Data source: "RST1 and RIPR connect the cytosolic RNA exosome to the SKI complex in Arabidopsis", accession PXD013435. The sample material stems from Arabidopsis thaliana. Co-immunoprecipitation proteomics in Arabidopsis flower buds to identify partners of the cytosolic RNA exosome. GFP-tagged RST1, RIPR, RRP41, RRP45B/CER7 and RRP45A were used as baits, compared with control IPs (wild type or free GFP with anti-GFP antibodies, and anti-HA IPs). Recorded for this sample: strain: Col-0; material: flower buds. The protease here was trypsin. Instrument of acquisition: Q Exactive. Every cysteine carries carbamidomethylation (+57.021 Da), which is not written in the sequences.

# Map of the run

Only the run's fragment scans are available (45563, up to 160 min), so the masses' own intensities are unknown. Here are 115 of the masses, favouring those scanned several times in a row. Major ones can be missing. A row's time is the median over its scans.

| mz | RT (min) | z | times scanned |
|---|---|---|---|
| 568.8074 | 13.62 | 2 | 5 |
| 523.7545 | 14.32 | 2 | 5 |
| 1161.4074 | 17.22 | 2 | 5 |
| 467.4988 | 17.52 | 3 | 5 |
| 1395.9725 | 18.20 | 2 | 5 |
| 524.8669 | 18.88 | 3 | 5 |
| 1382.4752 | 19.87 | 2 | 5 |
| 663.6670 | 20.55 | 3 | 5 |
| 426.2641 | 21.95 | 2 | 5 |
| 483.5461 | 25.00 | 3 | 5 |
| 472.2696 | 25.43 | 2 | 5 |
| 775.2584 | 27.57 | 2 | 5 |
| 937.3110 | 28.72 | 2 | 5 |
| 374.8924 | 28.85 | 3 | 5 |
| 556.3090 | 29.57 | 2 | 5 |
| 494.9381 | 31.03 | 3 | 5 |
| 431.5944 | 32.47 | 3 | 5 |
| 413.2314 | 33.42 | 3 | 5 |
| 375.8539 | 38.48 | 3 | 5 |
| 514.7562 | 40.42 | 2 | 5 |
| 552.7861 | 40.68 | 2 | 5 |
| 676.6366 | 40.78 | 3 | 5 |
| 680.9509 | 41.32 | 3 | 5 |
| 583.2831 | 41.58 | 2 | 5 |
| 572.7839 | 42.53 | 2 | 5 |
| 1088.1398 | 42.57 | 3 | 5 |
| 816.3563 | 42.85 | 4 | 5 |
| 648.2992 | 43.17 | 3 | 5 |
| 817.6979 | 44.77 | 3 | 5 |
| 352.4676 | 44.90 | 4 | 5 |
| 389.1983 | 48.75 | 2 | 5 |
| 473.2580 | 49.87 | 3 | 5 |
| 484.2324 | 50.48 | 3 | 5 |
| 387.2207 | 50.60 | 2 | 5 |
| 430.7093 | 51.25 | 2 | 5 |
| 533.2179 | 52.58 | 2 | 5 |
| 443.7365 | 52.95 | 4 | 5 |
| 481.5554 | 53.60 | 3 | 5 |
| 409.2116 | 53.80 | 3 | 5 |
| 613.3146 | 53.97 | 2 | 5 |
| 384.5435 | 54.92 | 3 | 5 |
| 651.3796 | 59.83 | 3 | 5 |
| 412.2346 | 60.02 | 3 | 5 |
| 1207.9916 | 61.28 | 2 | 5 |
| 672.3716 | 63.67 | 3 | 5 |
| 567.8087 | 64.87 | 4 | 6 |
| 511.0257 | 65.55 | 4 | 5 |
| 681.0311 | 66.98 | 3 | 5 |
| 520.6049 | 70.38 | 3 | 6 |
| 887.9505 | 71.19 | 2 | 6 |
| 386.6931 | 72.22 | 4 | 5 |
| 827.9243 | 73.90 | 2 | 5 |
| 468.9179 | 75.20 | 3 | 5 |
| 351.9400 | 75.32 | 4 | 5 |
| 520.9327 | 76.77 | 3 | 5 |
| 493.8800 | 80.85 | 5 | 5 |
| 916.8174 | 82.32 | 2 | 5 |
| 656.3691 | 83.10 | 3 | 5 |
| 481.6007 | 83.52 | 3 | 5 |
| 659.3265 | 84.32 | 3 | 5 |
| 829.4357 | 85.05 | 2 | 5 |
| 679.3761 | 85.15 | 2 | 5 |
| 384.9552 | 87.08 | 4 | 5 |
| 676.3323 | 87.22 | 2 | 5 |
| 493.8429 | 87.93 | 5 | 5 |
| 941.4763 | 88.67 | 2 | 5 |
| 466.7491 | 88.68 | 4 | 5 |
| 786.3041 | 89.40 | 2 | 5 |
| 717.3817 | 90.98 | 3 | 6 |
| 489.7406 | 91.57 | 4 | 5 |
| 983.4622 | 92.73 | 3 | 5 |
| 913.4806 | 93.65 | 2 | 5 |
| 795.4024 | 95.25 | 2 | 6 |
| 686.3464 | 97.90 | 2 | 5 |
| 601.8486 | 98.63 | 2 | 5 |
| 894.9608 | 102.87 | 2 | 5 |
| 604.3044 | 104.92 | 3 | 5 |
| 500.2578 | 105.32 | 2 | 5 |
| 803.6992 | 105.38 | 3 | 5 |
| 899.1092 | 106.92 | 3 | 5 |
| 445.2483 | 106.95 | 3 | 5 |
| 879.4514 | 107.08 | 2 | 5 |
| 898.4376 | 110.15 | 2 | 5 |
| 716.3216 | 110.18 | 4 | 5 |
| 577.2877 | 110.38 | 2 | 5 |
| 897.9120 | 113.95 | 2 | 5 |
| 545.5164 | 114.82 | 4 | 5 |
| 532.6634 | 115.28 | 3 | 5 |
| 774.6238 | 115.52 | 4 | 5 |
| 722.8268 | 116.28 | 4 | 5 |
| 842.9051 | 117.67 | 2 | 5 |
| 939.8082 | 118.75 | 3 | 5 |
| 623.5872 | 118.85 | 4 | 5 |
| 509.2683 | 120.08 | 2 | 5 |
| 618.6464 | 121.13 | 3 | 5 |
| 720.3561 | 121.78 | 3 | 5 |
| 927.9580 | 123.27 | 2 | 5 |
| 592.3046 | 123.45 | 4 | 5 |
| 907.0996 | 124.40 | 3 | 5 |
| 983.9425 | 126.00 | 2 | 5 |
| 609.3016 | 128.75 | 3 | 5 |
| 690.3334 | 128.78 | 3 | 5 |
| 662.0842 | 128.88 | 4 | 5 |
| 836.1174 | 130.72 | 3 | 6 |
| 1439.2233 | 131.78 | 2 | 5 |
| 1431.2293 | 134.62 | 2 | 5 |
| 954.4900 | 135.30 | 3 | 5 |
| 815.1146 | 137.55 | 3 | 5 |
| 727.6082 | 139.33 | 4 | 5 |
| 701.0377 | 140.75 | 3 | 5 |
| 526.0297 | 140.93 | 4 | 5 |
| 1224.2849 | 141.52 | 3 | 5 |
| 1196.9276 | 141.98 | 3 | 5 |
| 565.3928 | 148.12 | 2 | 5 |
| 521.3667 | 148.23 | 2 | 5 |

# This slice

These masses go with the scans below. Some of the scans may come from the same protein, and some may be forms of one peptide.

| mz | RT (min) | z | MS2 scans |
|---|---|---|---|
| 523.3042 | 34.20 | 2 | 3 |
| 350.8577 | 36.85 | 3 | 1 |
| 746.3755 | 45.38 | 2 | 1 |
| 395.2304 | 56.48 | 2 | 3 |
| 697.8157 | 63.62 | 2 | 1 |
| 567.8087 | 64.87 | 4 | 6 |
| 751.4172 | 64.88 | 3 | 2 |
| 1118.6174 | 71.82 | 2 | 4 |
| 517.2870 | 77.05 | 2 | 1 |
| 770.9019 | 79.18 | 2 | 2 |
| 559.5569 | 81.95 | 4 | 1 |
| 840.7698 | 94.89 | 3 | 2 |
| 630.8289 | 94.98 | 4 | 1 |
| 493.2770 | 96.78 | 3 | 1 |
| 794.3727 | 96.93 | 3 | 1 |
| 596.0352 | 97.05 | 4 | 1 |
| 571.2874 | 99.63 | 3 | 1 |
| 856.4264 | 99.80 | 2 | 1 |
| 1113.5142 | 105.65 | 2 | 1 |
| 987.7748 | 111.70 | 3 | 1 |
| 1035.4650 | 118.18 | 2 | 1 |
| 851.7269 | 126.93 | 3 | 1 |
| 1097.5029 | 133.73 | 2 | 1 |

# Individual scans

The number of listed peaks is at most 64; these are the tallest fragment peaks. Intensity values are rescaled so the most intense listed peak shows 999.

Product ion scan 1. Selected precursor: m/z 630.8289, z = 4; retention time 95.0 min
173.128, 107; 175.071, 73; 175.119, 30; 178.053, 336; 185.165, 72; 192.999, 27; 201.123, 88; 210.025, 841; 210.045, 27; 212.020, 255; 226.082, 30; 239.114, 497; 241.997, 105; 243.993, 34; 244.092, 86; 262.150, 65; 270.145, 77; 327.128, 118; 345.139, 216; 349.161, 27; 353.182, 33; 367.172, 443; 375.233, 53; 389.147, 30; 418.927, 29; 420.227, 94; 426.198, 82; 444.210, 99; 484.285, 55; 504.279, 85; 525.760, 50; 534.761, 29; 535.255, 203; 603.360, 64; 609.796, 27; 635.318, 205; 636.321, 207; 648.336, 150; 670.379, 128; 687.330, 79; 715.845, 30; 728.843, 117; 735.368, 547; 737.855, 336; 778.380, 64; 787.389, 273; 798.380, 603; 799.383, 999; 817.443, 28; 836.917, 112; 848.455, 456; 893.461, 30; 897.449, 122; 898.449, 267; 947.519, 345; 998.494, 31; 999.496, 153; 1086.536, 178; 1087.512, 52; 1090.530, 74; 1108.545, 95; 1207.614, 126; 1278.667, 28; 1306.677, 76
Candidates:
#1 THQPESPTARPGNTVVLSIDCLK	90%
From: Uncharacterized protein At4g12070/F16J13_140 (At4g12070, Q94B03)
Assigned peaks:
- 239.114: b2
- 270.145: PTA internal
- 349.161: b3-H2O
- 367.172: b3
- 389.147: IDC internal
- 420.227: y3
- 535.255: y4
- 648.336: y5
- 687.330: b13²⁺
- 728.843: b14-H2O²⁺
- 735.368: y6
- 737.855: b14²⁺
- 778.380: b15-H2O²⁺
- 787.389: b15²⁺
- 836.917: b16²⁺
- 848.455: y7
- 893.461: b17²⁺
- 947.519: y8

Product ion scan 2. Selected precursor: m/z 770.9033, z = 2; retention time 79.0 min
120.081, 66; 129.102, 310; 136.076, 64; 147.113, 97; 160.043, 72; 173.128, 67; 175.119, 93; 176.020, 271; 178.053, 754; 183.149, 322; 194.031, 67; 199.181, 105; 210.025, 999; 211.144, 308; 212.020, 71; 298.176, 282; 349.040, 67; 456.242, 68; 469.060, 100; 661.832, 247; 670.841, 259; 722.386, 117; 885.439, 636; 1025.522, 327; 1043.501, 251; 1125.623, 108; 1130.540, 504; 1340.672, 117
Candidates:
#1 SLPLSGTPEVQEQR	90%
From: Protein STRUBBELIG-RECEPTOR FAMILY 8 (SRF8, Q6R2J8)
Assigned peaks:
- 173.128: a2
- 175.119: y1
- 298.176: b3
- 456.242: PLSGT internal
- 661.832: y12-H2O²⁺
- 670.841: y12²⁺
- 885.439: y7
- 1043.501: y9
- 1130.540: y10
- 1340.672: y12

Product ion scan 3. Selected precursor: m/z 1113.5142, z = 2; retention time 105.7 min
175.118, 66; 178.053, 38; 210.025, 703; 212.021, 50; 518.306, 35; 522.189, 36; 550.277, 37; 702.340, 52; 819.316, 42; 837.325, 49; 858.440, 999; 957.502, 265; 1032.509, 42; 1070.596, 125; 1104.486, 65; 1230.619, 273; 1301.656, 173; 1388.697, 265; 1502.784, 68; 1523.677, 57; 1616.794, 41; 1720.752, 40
Candidates:
#1 GSDDFSDLSACIVPNESAGKR as its M+1 isotope	99%
From: Uncharacterized protein At4g12070/F16J13_140 (At4g12070, Q94B03)
Assigned peaks:
- 175.118: y1
- 518.306: y5
- 522.189: b5
- 819.316: b8-H2O
- 837.325: b8
- 858.440: y8
- 957.502: y9
- 1070.596: y10
- 1104.486: precursor-NH3²⁺
- 1230.619: y11
- 1301.656: y12
- 1388.697: y13
- 1616.794: y15

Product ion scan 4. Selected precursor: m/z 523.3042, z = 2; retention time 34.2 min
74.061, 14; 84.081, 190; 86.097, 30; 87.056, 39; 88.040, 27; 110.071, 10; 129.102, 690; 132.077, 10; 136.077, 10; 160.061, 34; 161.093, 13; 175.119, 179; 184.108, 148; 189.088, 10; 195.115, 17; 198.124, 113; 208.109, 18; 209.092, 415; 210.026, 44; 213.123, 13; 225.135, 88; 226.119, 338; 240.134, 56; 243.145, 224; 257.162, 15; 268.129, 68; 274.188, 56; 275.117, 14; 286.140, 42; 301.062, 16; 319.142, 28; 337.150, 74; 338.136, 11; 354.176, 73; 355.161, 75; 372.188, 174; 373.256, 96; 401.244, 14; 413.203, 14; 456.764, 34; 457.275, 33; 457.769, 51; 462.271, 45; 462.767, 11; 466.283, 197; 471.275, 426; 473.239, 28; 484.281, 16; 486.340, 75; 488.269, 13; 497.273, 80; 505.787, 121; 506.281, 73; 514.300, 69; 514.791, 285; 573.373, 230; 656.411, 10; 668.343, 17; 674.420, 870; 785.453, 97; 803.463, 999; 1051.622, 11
Candidates:
#1 NKETSIVVR	99%
From: Uncharacterized protein At4g12070/F16J13_140 (At4g12070, Q94B03)
Assigned peaks:
- 74.061: immonium T
- 84.081: immonium K-NH3
- 86.097: immonium L/I
- 87.056: a1
- 161.093: TS-CO internal
- 175.119: y1
- 189.088: TS internal
- 225.135: b2-H2O
- 226.119: b2-NH3
- 243.145: b2
- 257.162: y2-NH3
- 274.188: y2
- 354.176: b3-H2O
- 355.161: b3-NH3
- 372.188: b3
- 373.256: y3
- 457.275: y8-H2O²⁺
- 457.769: y8-NH3²⁺
- 466.283: y8²⁺
- 473.239: b4
- 486.340: y4
- 514.300: precursor-H2O²⁺
- 514.791: precursor-NH3²⁺
- 573.373: y5
- 656.411: y6-H2O
- 674.420: y6
- 785.453: y7-H2O
- 803.463: y7

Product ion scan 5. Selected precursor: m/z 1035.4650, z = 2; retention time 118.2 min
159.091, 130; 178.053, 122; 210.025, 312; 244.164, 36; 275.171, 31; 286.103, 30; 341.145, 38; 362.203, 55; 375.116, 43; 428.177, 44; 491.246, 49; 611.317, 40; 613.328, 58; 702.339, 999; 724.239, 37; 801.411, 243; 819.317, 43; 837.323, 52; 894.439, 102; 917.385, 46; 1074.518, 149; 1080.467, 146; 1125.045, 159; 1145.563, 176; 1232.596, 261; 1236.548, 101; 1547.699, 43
Candidates:
#1 GSDDFSDLSACIVPNESAGK as its M+1 isotope	99%
From: Uncharacterized protein At4g12070/F16J13_140 (At4g12070, Q94B03)
Assigned peaks:
- 275.171: y3
- 341.145: PNE internal
- 362.203: y4
- 375.116: b4
- 428.177: PNES internal
- 491.246: y5
- 702.339: y7
- 724.239: b7
- 801.411: y8
- 819.317: b8-H2O
- 837.323: b8
- 1074.518: y10
- 1145.563: y11
- 1232.596: y12

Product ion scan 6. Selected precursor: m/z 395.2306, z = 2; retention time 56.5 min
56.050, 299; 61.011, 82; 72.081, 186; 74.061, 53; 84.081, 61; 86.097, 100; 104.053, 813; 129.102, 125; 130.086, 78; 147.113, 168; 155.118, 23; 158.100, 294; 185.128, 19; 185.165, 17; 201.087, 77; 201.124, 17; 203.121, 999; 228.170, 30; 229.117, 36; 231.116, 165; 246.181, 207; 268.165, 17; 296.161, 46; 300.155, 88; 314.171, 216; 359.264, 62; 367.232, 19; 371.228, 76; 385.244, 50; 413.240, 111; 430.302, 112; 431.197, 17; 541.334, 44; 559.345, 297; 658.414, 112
Candidates:
#1 MVEALVK	99%
From: Uncharacterized protein At4g12070/F16J13_140 (At4g12070, Q94B03)
Assigned peaks:
- 72.081: immonium V
- 84.081: immonium K-NH3
- 86.097: immonium L/I
- 104.053: immonium M
- 129.102: y1-H2O
- 130.086: y1-NH3
- 147.113: y1
- 185.128: AL internal
- 201.087: EA internal
- 201.124: VE-CO internal
- 203.121: a2
- 228.170: y2-H2O
- 229.117: VE internal
- 231.116: b2
- 246.181: y2
- 296.161: EAL-H2O internal
- 300.155: VEA internal
- 314.171: EAL internal
- 359.264: y3
- 413.240: VEAL internal
- 430.302: y4
- 431.197: b4
- 541.334: y5-H2O
- 559.345: y5
- 658.414: y6

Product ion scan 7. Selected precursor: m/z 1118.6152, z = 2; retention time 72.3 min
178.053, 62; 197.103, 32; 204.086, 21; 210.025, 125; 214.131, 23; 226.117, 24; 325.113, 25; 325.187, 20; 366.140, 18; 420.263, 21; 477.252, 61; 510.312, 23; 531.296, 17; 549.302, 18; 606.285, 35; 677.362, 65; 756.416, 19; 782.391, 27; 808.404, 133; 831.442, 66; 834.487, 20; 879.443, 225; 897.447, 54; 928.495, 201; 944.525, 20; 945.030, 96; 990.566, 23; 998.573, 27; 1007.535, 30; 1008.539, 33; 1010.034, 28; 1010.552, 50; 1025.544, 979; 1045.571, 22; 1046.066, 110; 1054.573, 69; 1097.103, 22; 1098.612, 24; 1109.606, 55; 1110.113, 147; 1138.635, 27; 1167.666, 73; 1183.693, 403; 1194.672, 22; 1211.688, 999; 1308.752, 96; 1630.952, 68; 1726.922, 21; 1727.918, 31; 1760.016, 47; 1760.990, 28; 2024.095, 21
Candidates:
#1 GRPKAPQVYTIPPPKEQMAK	99%
Assigned peaks:
- 197.103: b2-NH3
- 214.131: b2
- 226.117: PQ internal
- 325.187: PQV internal
- 420.263: PPPK internal
- 477.252: y4
- 510.312: b5
- 549.302: PPPKE internal
- 606.285: y5
- 677.362: PPPKEQ internal
- 831.442: y7
- 834.487: b8
- 928.495: y8
- 944.525: b17²⁺
- 1007.535: y9-H2O
- 1008.539: y9-H2O isotope
- 1010.034: b18²⁺
- 1025.544: y9
- 1045.571: b19²⁺
- 1098.612: b10
- 1109.606: precursor-H2O²⁺
- 1110.113: precursor-NH3²⁺
- 1138.635: y10
- 1183.693: a11
- 1194.672: b11-NH3
- 1211.688: b11
- 1308.752: b12
- 1630.952: b15
- 1726.922: y15
- 1727.918: y15 isotope
- 1760.016: b16

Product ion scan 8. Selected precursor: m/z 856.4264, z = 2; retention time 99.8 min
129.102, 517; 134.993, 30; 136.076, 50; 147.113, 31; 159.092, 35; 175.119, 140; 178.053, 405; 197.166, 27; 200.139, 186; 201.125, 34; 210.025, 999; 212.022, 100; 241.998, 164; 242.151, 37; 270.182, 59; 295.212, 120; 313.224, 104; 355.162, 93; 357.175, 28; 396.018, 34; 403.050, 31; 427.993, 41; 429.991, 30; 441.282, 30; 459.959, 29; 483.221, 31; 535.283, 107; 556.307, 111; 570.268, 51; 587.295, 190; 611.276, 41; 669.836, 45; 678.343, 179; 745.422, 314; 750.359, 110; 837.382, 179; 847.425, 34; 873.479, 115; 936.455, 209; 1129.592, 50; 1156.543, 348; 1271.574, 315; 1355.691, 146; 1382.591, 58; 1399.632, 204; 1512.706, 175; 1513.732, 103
Candidates:
#1 AKLQDGYVSYPWER	99%
From: Uncharacterized protein At4g12070/F16J13_140 (At4g12070, Q94B03)
Assigned peaks:
- 136.076: immonium Y
- 159.092: immonium W
- 175.119: y1
- 200.139: b2
- 242.151: LQ internal
- 295.212: b3-H2O
- 313.224: b3
- 357.175: LQD internal
- 441.282: b4
- 556.307: b5
- 570.268: y4-NH3
- 587.295: y4
- 750.359: y5
- 837.382: y6
- 847.425: precursor-H2O²⁺
- 936.455: y7
- 1156.543: y9
- 1271.574: y10
- 1382.591: y11-NH3
- 1399.632: y11
- 1512.706: y12

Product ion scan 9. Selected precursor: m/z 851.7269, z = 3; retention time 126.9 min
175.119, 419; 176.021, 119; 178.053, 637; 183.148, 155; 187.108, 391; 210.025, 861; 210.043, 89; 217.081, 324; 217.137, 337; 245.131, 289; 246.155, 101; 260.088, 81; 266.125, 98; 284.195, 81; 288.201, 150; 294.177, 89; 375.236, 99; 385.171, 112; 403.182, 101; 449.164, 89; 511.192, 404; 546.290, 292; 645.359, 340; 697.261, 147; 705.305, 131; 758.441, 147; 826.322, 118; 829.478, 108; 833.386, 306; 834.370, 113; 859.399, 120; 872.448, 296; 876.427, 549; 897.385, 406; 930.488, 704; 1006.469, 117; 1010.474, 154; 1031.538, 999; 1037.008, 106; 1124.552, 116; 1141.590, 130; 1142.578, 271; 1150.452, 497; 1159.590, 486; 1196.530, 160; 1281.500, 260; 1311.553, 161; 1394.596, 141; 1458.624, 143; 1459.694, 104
Candidates:
#1 GSSKSEEWSGDMLQTGDIVEEIR	99%
From: Uncharacterized protein At4g12070/F16J13_140 (At4g12070, Q94B03)
Assigned peaks:
- 175.119: y1
- 217.081: SE internal
- 217.137: ML-CO internal
- 245.131: ML internal
- 260.088: SGD internal
- 288.201: y2
- 546.290: y4
- 645.359: y5
- 705.305: b7
- 758.441: y6
- 930.488: y8
- 1031.538: y9
- 1141.590: y10-H2O
- 1142.578: y10-NH3
- 1150.452: b11
- 1159.590: y10
- 1196.530: y21-NH3²⁺
- 1281.500: b12
- 1394.596: b13

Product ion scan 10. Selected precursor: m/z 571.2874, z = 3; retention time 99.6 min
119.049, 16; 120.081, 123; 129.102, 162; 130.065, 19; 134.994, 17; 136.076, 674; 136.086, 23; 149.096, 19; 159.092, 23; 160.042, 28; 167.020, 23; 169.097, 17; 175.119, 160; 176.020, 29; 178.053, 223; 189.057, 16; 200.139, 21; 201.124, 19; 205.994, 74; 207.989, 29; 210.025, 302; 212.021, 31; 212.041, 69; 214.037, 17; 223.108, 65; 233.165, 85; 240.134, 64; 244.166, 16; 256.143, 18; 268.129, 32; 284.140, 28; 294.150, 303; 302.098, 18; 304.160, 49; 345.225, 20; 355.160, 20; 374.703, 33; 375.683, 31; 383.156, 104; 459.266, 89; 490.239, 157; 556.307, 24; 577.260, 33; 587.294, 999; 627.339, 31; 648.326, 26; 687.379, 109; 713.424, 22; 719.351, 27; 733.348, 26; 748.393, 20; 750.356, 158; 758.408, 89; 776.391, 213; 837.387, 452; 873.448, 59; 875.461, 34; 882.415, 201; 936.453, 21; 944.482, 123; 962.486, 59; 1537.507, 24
Same neutral mass as scan 8, in a different charge state and at about the same time. Shared peaks include scan 8's b2, b5, y1, y4, y5, y6 and y7.
Candidates:
#1 AKLQDGYVSYPWER	99%
From: Uncharacterized protein At4g12070/F16J13_140 (At4g12070, Q94B03)
Assigned peaks:
- 136.076: immonium Y
- 159.092: immonium W
- 175.119: y1
- 200.139: b2
- 256.143: PW-CO internal
- 284.140: PW internal
- 294.150: y4²⁺
- 304.160: y2
- 375.683: y5²⁺
- 490.239: y3
- 556.307: b5
- 587.294: y4
- 748.393: a7
- 750.356: y5
- 776.391: b7
- 837.387: y6
- 875.461: b8
- 936.453: y7
- 944.482: b9-H2O
- 962.486: b9

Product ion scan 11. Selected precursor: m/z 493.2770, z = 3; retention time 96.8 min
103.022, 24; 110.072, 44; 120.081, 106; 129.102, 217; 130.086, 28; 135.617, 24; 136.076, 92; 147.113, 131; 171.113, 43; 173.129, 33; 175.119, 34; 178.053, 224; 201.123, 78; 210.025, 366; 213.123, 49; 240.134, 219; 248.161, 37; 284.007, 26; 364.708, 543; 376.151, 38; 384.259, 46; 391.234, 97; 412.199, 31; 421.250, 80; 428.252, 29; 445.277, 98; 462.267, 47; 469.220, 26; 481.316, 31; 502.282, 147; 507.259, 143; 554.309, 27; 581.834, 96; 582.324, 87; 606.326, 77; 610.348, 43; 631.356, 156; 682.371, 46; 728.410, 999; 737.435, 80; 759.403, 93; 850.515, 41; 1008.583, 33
Candidates:
#1 IGSGPGSAIFKAPFK as its M+1 isotope	99%
From: Uncharacterized protein At4g12070/F16J13_140 (At4g12070, Q94B03)
Assigned peaks:
- 120.081: immonium F
- 129.102: y1-H2O
- 130.086: y1-NH3
- 147.113: y1
- 171.113: b2
- 240.134: b3-H2O
- 391.234: y3
- 462.267: y4
- 581.834: y11²⁺
- 610.348: y12²⁺
- 682.371: y14²⁺
- 737.435: y6
- 850.515: y7
- 1008.583: y9

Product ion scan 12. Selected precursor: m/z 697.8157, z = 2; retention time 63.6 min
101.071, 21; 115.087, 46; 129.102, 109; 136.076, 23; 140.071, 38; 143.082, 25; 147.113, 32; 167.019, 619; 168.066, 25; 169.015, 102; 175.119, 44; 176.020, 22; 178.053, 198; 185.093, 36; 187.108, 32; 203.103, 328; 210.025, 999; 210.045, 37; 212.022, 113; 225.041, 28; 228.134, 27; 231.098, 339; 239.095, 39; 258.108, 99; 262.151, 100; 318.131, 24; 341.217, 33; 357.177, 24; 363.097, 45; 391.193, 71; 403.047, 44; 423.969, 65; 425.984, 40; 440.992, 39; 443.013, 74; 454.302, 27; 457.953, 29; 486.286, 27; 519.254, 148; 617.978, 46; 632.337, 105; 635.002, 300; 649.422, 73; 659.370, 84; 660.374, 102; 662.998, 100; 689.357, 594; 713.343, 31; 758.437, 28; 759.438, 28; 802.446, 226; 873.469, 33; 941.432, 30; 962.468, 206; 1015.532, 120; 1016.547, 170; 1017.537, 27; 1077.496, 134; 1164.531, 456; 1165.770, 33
Candidates:
#1 TESDCLGLQESR	99%
From: Uncharacterized protein At4g12070/F16J13_140 (At4g12070, Q94B03)
Assigned peaks:
- 101.071: immonium Q
- 175.119: y1
- 203.103: a2
- 231.098: b2
- 262.151: y2
- 318.131: b3
- 363.097: SDC internal
- 391.193: y3
- 519.254: y4
- 632.337: y5
- 689.357: y6
- 802.446: y7
- 962.468: y8
- 1077.496: y9
- 1164.531: y10

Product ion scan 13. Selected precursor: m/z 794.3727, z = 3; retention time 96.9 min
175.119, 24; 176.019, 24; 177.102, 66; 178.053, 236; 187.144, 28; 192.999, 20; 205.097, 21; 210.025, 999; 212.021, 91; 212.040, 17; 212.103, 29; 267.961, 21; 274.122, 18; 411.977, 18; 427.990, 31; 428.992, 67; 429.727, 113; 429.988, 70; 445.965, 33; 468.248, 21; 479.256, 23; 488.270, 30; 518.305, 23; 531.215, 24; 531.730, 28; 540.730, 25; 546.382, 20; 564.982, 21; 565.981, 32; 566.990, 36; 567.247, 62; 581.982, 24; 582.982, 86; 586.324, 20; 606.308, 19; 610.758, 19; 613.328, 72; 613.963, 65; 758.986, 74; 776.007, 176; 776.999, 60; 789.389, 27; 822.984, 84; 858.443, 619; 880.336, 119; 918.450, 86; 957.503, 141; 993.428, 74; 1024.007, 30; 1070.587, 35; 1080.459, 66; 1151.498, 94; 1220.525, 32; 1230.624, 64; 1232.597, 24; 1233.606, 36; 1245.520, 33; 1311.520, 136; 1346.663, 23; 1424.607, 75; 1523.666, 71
Candidates:
#1 RGSDDFSDLSACIVPNESAGKR	90%
From: Uncharacterized protein At4g12070/F16J13_140 (At4g12070, Q94B03)
Assigned peaks:
- 175.119: y1
- 429.727: y8²⁺
- 479.256: y9²⁺
- 518.305: y5
- 531.215: b5
- 531.730: b10-H2O²⁺
- 540.730: b10²⁺
- 567.247: b11-H2O²⁺
- 858.443: y8
- 880.336: b8
- 957.503: y9
- 993.428: b9
- 1070.587: y10
- 1080.459: b10
- 1151.498: b11
- 1230.624: y11
- 1311.520: b12
- 1424.607: b13
- 1523.666: b14

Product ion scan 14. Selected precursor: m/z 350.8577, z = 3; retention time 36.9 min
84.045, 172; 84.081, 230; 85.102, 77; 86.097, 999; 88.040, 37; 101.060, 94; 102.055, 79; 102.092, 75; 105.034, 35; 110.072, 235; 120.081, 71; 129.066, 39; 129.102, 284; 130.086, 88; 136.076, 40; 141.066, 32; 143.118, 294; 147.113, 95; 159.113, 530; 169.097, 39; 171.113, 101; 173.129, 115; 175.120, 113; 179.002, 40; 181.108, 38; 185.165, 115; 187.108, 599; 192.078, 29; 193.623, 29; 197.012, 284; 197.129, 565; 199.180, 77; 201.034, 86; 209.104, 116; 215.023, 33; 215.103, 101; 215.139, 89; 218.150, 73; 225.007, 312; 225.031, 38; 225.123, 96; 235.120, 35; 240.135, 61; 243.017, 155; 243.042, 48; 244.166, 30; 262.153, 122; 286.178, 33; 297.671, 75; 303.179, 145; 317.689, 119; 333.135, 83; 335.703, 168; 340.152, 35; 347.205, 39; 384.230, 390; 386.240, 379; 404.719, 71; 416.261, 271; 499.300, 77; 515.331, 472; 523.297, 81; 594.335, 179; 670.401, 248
Candidates:
#1 ELDVAHPAAK	99%
From: T-complex protein 1 subunit gamma (CCT3, Q84WV1)
Assigned peaks:
- 84.045: immonium E-H2O
- 84.081: immonium K-NH3
- 86.097: immonium L/I
- 88.040: immonium D
- 102.055: a1
- 110.072: immonium H
- 129.102: y1-H2O
- 130.086: y1-NH3
- 147.113: y1
- 193.623: y4²⁺
- 215.139: a2
- 218.150: y2
- 225.123: b2-H2O
- 240.135: PAA internal
- 262.153: y5²⁺
- 297.671: y6²⁺
- 340.152: b3-H2O
- 347.205: y7²⁺
- 386.240: y4
- 404.719: y8²⁺
- 523.297: y5
- 594.335: y6

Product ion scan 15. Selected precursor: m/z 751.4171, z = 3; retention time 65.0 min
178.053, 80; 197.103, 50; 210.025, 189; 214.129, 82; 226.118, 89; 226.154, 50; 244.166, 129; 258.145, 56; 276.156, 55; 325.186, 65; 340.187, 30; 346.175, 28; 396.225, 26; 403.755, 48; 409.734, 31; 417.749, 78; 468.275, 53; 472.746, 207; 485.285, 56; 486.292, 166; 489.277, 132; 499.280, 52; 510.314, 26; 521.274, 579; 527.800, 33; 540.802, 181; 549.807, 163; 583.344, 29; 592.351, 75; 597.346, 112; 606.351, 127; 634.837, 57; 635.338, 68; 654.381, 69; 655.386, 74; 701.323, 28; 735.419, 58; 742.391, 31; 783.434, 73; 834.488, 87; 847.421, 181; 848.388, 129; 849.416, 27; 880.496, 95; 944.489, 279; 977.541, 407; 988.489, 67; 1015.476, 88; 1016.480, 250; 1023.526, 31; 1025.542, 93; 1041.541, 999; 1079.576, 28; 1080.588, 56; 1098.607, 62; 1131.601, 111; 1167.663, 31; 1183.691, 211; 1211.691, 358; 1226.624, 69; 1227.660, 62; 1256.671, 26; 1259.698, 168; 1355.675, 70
Compared with scan 7, the neutral mass is about 16.01 Da heavier. Recurring here: that scan's b2, b5, b8, b10 and b11. Shifted by that mass: that scan's y8 to 944.489, y9 to 1041.541.
Candidates:
#1 GRPKAPQVYTIPPPKEQM(ox)AK	90%
Assigned peaks:
- 197.103: b2-NH3
- 214.129: b2
- 226.118: PQ internal
- 226.154: PK internal
- 258.145: KE internal
- 325.186: PQV internal
- 396.225: APQV internal
- 417.749: b8²⁺
- 472.746: y8²⁺
- 489.277: y9-CH4SO²⁺
- 499.280: b9²⁺
- 510.314: b5
- 521.274: y9²⁺
- 540.802: b10-H2O²⁺
- 549.807: b10²⁺
- 597.346: b11-H2O²⁺
- 606.351: b11²⁺
- 735.419: b7
- 783.434: y7-CH4SO
- 834.488: b8
- 847.421: y7
- 880.496: b16²⁺
- 944.489: y8
- 977.541: y9-CH4SO
- 1023.526: y9-H2O
- 1041.541: y9
- 1080.588: b10-H2O
- 1098.607: b10
- 1183.691: a11
- 1211.691: b11

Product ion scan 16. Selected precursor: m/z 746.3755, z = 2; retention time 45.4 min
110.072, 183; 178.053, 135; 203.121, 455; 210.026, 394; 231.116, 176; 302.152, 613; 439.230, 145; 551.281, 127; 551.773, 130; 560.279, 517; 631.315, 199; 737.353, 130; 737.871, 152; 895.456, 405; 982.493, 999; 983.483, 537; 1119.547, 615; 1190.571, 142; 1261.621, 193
Candidates:
#1 MVAAHSSQQIYTR	99%
From: Small ribosomal subunit protein eS25w (RPS25E, Q9T029)
Assigned peaks:
- 110.072: immonium H
- 203.121: a2
- 231.116: b2
- 302.152: b3
- 439.230: y3
- 560.279: y9²⁺
- 631.315: y11²⁺
- 895.456: y7
- 982.493: y8
- 1119.547: y9
- 1261.621: y11

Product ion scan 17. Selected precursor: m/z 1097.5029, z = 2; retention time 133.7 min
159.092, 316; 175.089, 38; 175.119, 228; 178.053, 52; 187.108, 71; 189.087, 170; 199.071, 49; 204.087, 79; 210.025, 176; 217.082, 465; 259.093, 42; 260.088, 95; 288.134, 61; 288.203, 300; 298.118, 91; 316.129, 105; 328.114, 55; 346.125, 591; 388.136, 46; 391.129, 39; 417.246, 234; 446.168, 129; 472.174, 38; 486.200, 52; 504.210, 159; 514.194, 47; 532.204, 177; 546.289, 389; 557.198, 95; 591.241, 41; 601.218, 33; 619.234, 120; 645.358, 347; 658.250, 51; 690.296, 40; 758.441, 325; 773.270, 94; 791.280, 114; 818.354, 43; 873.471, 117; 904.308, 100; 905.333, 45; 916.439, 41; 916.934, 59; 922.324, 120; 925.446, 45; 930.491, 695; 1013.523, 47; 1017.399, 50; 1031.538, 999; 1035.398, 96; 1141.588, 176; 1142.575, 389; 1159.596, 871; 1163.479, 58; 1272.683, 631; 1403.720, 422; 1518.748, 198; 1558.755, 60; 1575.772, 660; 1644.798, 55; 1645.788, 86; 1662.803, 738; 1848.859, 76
Relative to scan 9, the neutral mass is about 359.17 Da lighter. Recurring here: scan 9's y1, y2, y4, y5, y6, y8, y9 and y10. Moved by the same mass: that scan's b11 to 791.280 (b7 here), b12 to 922.324 (b8 here).
Candidates:
#1 SEEWSGDMLQTGDIVEEIR	99%
From: Uncharacterized protein At4g12070/F16J13_140 (At4g12070, Q94B03)
Assigned peaks:
- 159.092: immonium W
- 175.119: y1
- 189.087: a2
- 199.071: b2-H2O
- 217.082: b2
- 259.093: EE internal
- 260.088: SGD internal
- 288.134: EW-CO internal
- 288.203: y2
- 298.118: EW-H2O internal
- 316.129: EW internal
- 328.114: b3-H2O
- 346.125: b3
- 391.129: SGDM internal
- 417.246: y3
- 446.168: WSGD internal
- 504.210: a4
- 514.194: b4-H2O
- 532.204: b4
- 546.289: y4
- 591.241: a5
- 619.234: b5
- 645.358: y5
- 658.250: b6-H2O
- 758.441: y6
- 773.270: b7-H2O
- 791.280: b7
- 873.471: y7
- 904.308: b8-H2O
- 916.439: y16-NH3²⁺
- 916.934: y16-NH3²⁺ isotope
- 922.324: b8
- 930.491: y8
- 1013.523: y9-H2O
- 1017.399: b9-H2O
- 1031.538: y9
- 1141.588: y10-H2O
- 1142.575: y10-NH3
- 1159.596: y10
- 1163.479: b10
- 1272.683: y11
- 1403.720: y12
- 1518.748: y13
- 1558.755: y14-NH3
- 1575.772: y14
- 1644.798: y15-H2O
- 1645.788: y15-NH3
- 1662.803: y15

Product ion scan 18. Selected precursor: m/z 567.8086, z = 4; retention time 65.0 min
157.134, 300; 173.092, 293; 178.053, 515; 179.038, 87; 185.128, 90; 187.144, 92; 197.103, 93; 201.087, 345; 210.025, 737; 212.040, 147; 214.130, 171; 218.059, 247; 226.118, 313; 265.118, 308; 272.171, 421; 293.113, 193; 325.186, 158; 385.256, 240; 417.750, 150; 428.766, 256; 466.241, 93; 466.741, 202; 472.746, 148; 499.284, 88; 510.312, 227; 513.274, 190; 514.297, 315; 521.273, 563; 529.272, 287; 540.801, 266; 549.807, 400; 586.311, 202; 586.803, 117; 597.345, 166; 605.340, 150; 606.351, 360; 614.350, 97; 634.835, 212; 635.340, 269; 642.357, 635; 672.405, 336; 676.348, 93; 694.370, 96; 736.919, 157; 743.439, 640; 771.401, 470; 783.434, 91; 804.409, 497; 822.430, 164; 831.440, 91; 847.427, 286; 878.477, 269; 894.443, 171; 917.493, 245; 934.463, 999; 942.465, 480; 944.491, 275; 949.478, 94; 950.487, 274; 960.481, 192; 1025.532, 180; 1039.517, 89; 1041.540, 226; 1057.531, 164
Compared with scan 15, the neutral mass is about 15.98 Da heavier. Shared peaks include that scan's b5, b8²⁺, b9²⁺, b10²⁺, b11²⁺, y7, y8 and y8²⁺. Moved by the same mass, divided by the ion's charge: scan 15's y9 to 1057.531, y9²⁺ to 529.272.
Candidates:
#1 GRPKAPQVYTIP(ox)PPKEQM(ox)AK	60%
#2 GRPKAPQVYTIPP(ox)PKEQM(ox)AK	5%
#3 another sequence or form	35%
These differ only in where the modification sits.
Assigned peaks (best match):
- 197.103: b2-NH3
- 214.130: b2
- 325.186: PQV internal
- 417.750: b8²⁺
- 472.746: y8²⁺
- 499.284: b9²⁺
- 510.312: b5
- 529.272: y9²⁺
- 540.801: b10-H2O²⁺
- 549.807: b10²⁺
- 597.345: b11-H2O²⁺
- 606.351: b11²⁺
- 635.340: b17³⁺
- 783.434: y7-CH4SO
- 822.430: y14-H2O²⁺
- 831.440: y14²⁺
- 847.427: y7
- 944.491: y8
- 1039.517: y9-H2O
- 1057.531: y9

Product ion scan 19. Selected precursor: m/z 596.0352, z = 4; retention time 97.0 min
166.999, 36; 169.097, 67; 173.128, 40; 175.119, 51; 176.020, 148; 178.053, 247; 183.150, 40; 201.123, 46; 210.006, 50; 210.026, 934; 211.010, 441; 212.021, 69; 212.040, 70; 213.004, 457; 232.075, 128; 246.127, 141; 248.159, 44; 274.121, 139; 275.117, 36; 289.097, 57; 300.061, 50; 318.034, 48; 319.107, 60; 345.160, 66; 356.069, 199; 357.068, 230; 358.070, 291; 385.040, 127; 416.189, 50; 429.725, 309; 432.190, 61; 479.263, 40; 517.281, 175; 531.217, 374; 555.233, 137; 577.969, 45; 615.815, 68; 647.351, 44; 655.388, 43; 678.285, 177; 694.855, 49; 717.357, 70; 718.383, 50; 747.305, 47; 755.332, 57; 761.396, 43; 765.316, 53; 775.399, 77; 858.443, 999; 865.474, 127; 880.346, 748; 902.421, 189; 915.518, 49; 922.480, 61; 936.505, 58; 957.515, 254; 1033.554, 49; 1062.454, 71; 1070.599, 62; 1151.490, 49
The same neutral mass as scan 13, in a different charge state and at about the same time. Recurring here: that scan's b8, b11, y1, y8, y8²⁺, y9, y9²⁺ and y10.
Candidates:
#1 RGSDDFSDLSACIVPNESAGKR	99%
From: Uncharacterized protein At4g12070/F16J13_140 (At4g12070, Q94B03)
Assigned peaks:
- 175.119: y1
- 319.107: SAC internal
- 345.160: ACI internal
- 416.189: b4
- 429.725: y8²⁺
- 432.190: LSAC internal
- 479.263: y9²⁺
- 531.217: b5
- 615.815: y11²⁺
- 647.351: y6
- 678.285: b6
- 694.855: y13²⁺
- 747.305: b7-H2O
- 761.396: y7
- 765.316: b7
- 858.443: y8
- 880.346: b8
- 957.515: y9
- 1062.454: b10-H2O
- 1070.599: y10
- 1151.490: b11

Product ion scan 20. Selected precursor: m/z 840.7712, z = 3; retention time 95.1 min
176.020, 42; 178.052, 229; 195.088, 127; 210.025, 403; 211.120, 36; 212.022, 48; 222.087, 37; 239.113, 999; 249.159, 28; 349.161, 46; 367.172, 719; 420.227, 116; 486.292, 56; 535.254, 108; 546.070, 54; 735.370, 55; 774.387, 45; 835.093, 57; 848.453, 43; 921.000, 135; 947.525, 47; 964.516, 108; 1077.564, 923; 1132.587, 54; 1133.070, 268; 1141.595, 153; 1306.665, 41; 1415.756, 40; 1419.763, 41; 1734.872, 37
Same neutral mass as scan 1, at another charge and at about the same time. Recurring here: that scan's b2, b3, y3, y4, y6, y7 and y8.
Candidates:
#1 THQPESPTARPGNTVVLSIDCLK	90%
From: Uncharacterized protein At4g12070/F16J13_140 (At4g12070, Q94B03)
Assigned peaks:
- 211.120: a2
- 239.113: b2
- 349.161: b3-H2O
- 367.172: b3
- 420.227: y3
- 535.254: y4
- 735.370: y6
- 835.093: precursor-NH3³⁺
- 848.453: y7
- 921.000: y17²⁺
- 947.525: y8
- 964.516: y18²⁺
- 1077.564: y20²⁺
- 1132.587: y21-H2O²⁺
- 1133.070: y21-NH3²⁺
- 1141.595: y21²⁺
- 1415.756: y13

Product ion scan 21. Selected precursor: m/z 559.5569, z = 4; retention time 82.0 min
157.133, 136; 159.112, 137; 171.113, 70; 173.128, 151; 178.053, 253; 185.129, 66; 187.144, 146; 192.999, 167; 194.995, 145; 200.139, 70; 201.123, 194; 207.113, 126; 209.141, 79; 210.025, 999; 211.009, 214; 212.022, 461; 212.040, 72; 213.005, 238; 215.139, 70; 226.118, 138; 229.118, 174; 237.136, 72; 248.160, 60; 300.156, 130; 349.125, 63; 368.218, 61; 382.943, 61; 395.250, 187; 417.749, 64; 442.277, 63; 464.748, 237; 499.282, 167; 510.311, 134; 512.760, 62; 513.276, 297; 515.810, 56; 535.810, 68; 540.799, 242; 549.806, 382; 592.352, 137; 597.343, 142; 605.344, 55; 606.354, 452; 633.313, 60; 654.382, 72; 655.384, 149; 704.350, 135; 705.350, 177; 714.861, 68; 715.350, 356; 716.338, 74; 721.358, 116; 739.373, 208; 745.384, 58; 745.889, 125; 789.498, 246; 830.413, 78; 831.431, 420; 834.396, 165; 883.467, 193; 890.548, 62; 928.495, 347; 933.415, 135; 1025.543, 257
Candidates: unknown

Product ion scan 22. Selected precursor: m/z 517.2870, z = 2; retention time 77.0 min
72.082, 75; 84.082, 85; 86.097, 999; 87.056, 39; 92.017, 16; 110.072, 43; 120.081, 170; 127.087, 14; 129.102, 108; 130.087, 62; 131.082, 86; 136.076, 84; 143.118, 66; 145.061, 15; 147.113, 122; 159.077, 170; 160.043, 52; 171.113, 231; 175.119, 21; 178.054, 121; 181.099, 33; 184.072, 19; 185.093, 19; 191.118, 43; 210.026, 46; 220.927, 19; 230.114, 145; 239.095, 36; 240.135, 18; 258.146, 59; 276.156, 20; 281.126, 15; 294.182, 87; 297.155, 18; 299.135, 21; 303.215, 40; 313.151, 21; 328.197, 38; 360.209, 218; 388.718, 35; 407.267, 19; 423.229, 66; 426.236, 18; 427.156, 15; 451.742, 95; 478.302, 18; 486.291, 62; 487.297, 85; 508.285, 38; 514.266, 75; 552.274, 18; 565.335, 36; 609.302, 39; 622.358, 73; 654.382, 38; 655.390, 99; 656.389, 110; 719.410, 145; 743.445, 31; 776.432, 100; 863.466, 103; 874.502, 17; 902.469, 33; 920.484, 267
Candidates:
#1 IGSGPGSAIFK	99%
From: Uncharacterized protein At4g12070/F16J13_140 (At4g12070, Q94B03)
Assigned peaks:
- 84.082: immonium K-NH3
- 86.097: immonium L/I
- 120.081: immonium F
- 129.102: y1-H2O
- 130.087: y1-NH3
- 131.082: SA-CO internal
- 143.118: a2
- 145.061: GS internal
- 147.113: y1
- 159.077: SA internal
- 171.113: b2
- 240.135: b3-H2O
- 258.146: b3
- 294.182: y2
- 297.155: b4-H2O
- 299.135: GSGP internal
- 313.151: PGSA internal
- 360.209: y7²⁺
- 388.718: y8²⁺
- 407.267: y3
- 423.229: y9-H2O²⁺
- 426.236: PGSAI internal
- 451.742: y10-H2O²⁺
- 478.302: y4
- 508.285: precursor-H2O²⁺
- 565.335: y5
- 609.302: b8-H2O
- 622.358: y6
- 719.410: y7
- 776.432: y8
- 863.466: y9
- 902.469: y10-H2O
- 920.484: y10

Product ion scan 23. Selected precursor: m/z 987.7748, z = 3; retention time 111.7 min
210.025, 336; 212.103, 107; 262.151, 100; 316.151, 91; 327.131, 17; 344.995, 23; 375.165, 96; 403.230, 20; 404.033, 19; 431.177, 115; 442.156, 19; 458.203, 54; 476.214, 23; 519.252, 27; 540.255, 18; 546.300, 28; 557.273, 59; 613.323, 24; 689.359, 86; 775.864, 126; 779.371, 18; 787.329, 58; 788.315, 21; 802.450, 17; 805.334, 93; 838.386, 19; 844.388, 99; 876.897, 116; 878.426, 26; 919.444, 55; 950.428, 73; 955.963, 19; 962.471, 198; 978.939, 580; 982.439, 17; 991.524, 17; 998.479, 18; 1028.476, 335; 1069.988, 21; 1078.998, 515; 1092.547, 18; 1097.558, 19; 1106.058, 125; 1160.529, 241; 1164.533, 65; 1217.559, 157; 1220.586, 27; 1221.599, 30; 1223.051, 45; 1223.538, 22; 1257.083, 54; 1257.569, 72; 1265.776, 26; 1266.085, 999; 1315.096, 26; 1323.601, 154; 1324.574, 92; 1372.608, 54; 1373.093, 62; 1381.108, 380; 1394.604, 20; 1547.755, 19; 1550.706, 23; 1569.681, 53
Compared with scan 12, the neutral mass is about 1566.69 Da heavier. Shared peaks include that scan's y2, y4, y6, y7, y8 and y10.
Candidates:
#1 SIDDPNYTVGFSDRTESDCLGLQESR	99%
From: Uncharacterized protein At4g12070/F16J13_140 (At4g12070, Q94B03)
Assigned peaks:
- 212.103: PN internal
- 262.151: y2
- 316.151: b3
- 327.131: DPN internal
- 375.165: PNY internal
- 431.177: b4
- 442.156: DDPN internal
- 476.214: PNYT internal
- 519.252: y4
- 689.359: y6
- 775.864: y13²⁺
- 787.329: b7-H2O
- 788.315: b7-NH3
- 802.450: y7
- 805.334: b7
- 876.897: y15²⁺
- 950.428: y16²⁺
- 962.471: y8
- 978.939: y17²⁺
- 1028.476: y18²⁺
- 1069.988: y19-H2O²⁺
- 1078.998: y19²⁺
- 1160.529: y20²⁺
- 1164.533: y10
- 1217.559: y21²⁺
- 1257.083: y22-H2O²⁺
- 1257.569: y22-NH3²⁺
- 1266.085: y22²⁺
- 1323.601: y23²⁺
- 1381.108: y24²⁺
- 1550.706: y13

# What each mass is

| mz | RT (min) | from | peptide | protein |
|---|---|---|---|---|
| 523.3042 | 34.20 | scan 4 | NKETSIVVR | Uncharacterized protein At4g12070/F16J13_140 (Q94B03) |
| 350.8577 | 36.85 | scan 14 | ELDVAHPAAK | CCT3 |
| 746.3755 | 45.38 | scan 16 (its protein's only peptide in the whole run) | MVAAHSSQQIYTR | RPS25E (rests on one peptide) |
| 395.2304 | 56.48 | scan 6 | MVEALVK | Uncharacterized protein At4g12070/F16J13_140 (Q94B03) |
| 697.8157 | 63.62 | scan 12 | TESDCLGLQESR | Uncharacterized protein At4g12070/F16J13_140 (Q94B03) |
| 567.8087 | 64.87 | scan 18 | GRPKAPQVYTIP(ox)PPKEQM(ox)AK (uncertain) | - |
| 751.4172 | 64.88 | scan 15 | GRPKAPQVYTIPPPKEQM(ox)AK | - |
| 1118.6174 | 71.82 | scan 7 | GRPKAPQVYTIPPPKEQMAK | - |
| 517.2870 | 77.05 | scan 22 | IGSGPGSAIFK | Uncharacterized protein At4g12070/F16J13_140 (Q94B03) |
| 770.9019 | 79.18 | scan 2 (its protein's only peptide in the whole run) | SLPLSGTPEVQEQR | SRF8 (rests on one peptide) |
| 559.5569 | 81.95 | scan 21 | no label | - |
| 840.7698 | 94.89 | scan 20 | THQPESPTARPGNTVVLSIDCLK | Uncharacterized protein At4g12070/F16J13_140 (Q94B03) |
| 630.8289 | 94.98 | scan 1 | THQPESPTARPGNTVVLSIDCLK | Uncharacterized protein At4g12070/F16J13_140 (Q94B03) |
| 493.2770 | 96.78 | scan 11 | IGSGPGSAIFKAPFK as its M+1 isotope | Uncharacterized protein At4g12070/F16J13_140 (Q94B03) |
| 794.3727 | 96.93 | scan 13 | RGSDDFSDLSACIVPNESAGKR | Uncharacterized protein At4g12070/F16J13_140 (Q94B03) |
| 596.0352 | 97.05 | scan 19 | RGSDDFSDLSACIVPNESAGKR | Uncharacterized protein At4g12070/F16J13_140 (Q94B03) |
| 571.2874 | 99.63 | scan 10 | AKLQDGYVSYPWER | Uncharacterized protein At4g12070/F16J13_140 (Q94B03) |
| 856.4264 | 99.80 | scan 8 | AKLQDGYVSYPWER | Uncharacterized protein At4g12070/F16J13_140 (Q94B03) |
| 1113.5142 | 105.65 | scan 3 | GSDDFSDLSACIVPNESAGKR as its M+1 isotope | Uncharacterized protein At4g12070/F16J13_140 (Q94B03) |
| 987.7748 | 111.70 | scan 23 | SIDDPNYTVGFSDRTESDCLGLQESR | Uncharacterized protein At4g12070/F16J13_140 (Q94B03) |
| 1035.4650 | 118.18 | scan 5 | GSDDFSDLSACIVPNESAGK as its M+1 isotope | Uncharacterized protein At4g12070/F16J13_140 (Q94B03) |
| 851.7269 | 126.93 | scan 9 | GSSKSEEWSGDMLQTGDIVEEIR | Uncharacterized protein At4g12070/F16J13_140 (Q94B03) |
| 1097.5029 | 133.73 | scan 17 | SEEWSGDMLQTGDIVEEIR | Uncharacterized protein At4g12070/F16J13_140 (Q94B03) |

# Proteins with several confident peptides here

- Scans 1, 3, 4, 5, 6, 8, 9, 10, 11, 12, 13, 17, 19, 20, 22 and 23: 13 peptides of Uncharacterized protein At4g12070/F16J13_140 (At4g12070, Q94B03). These scans cover residues 4-64, 80-88, 91-112, 118-143 and 147-167 of its 483 residues.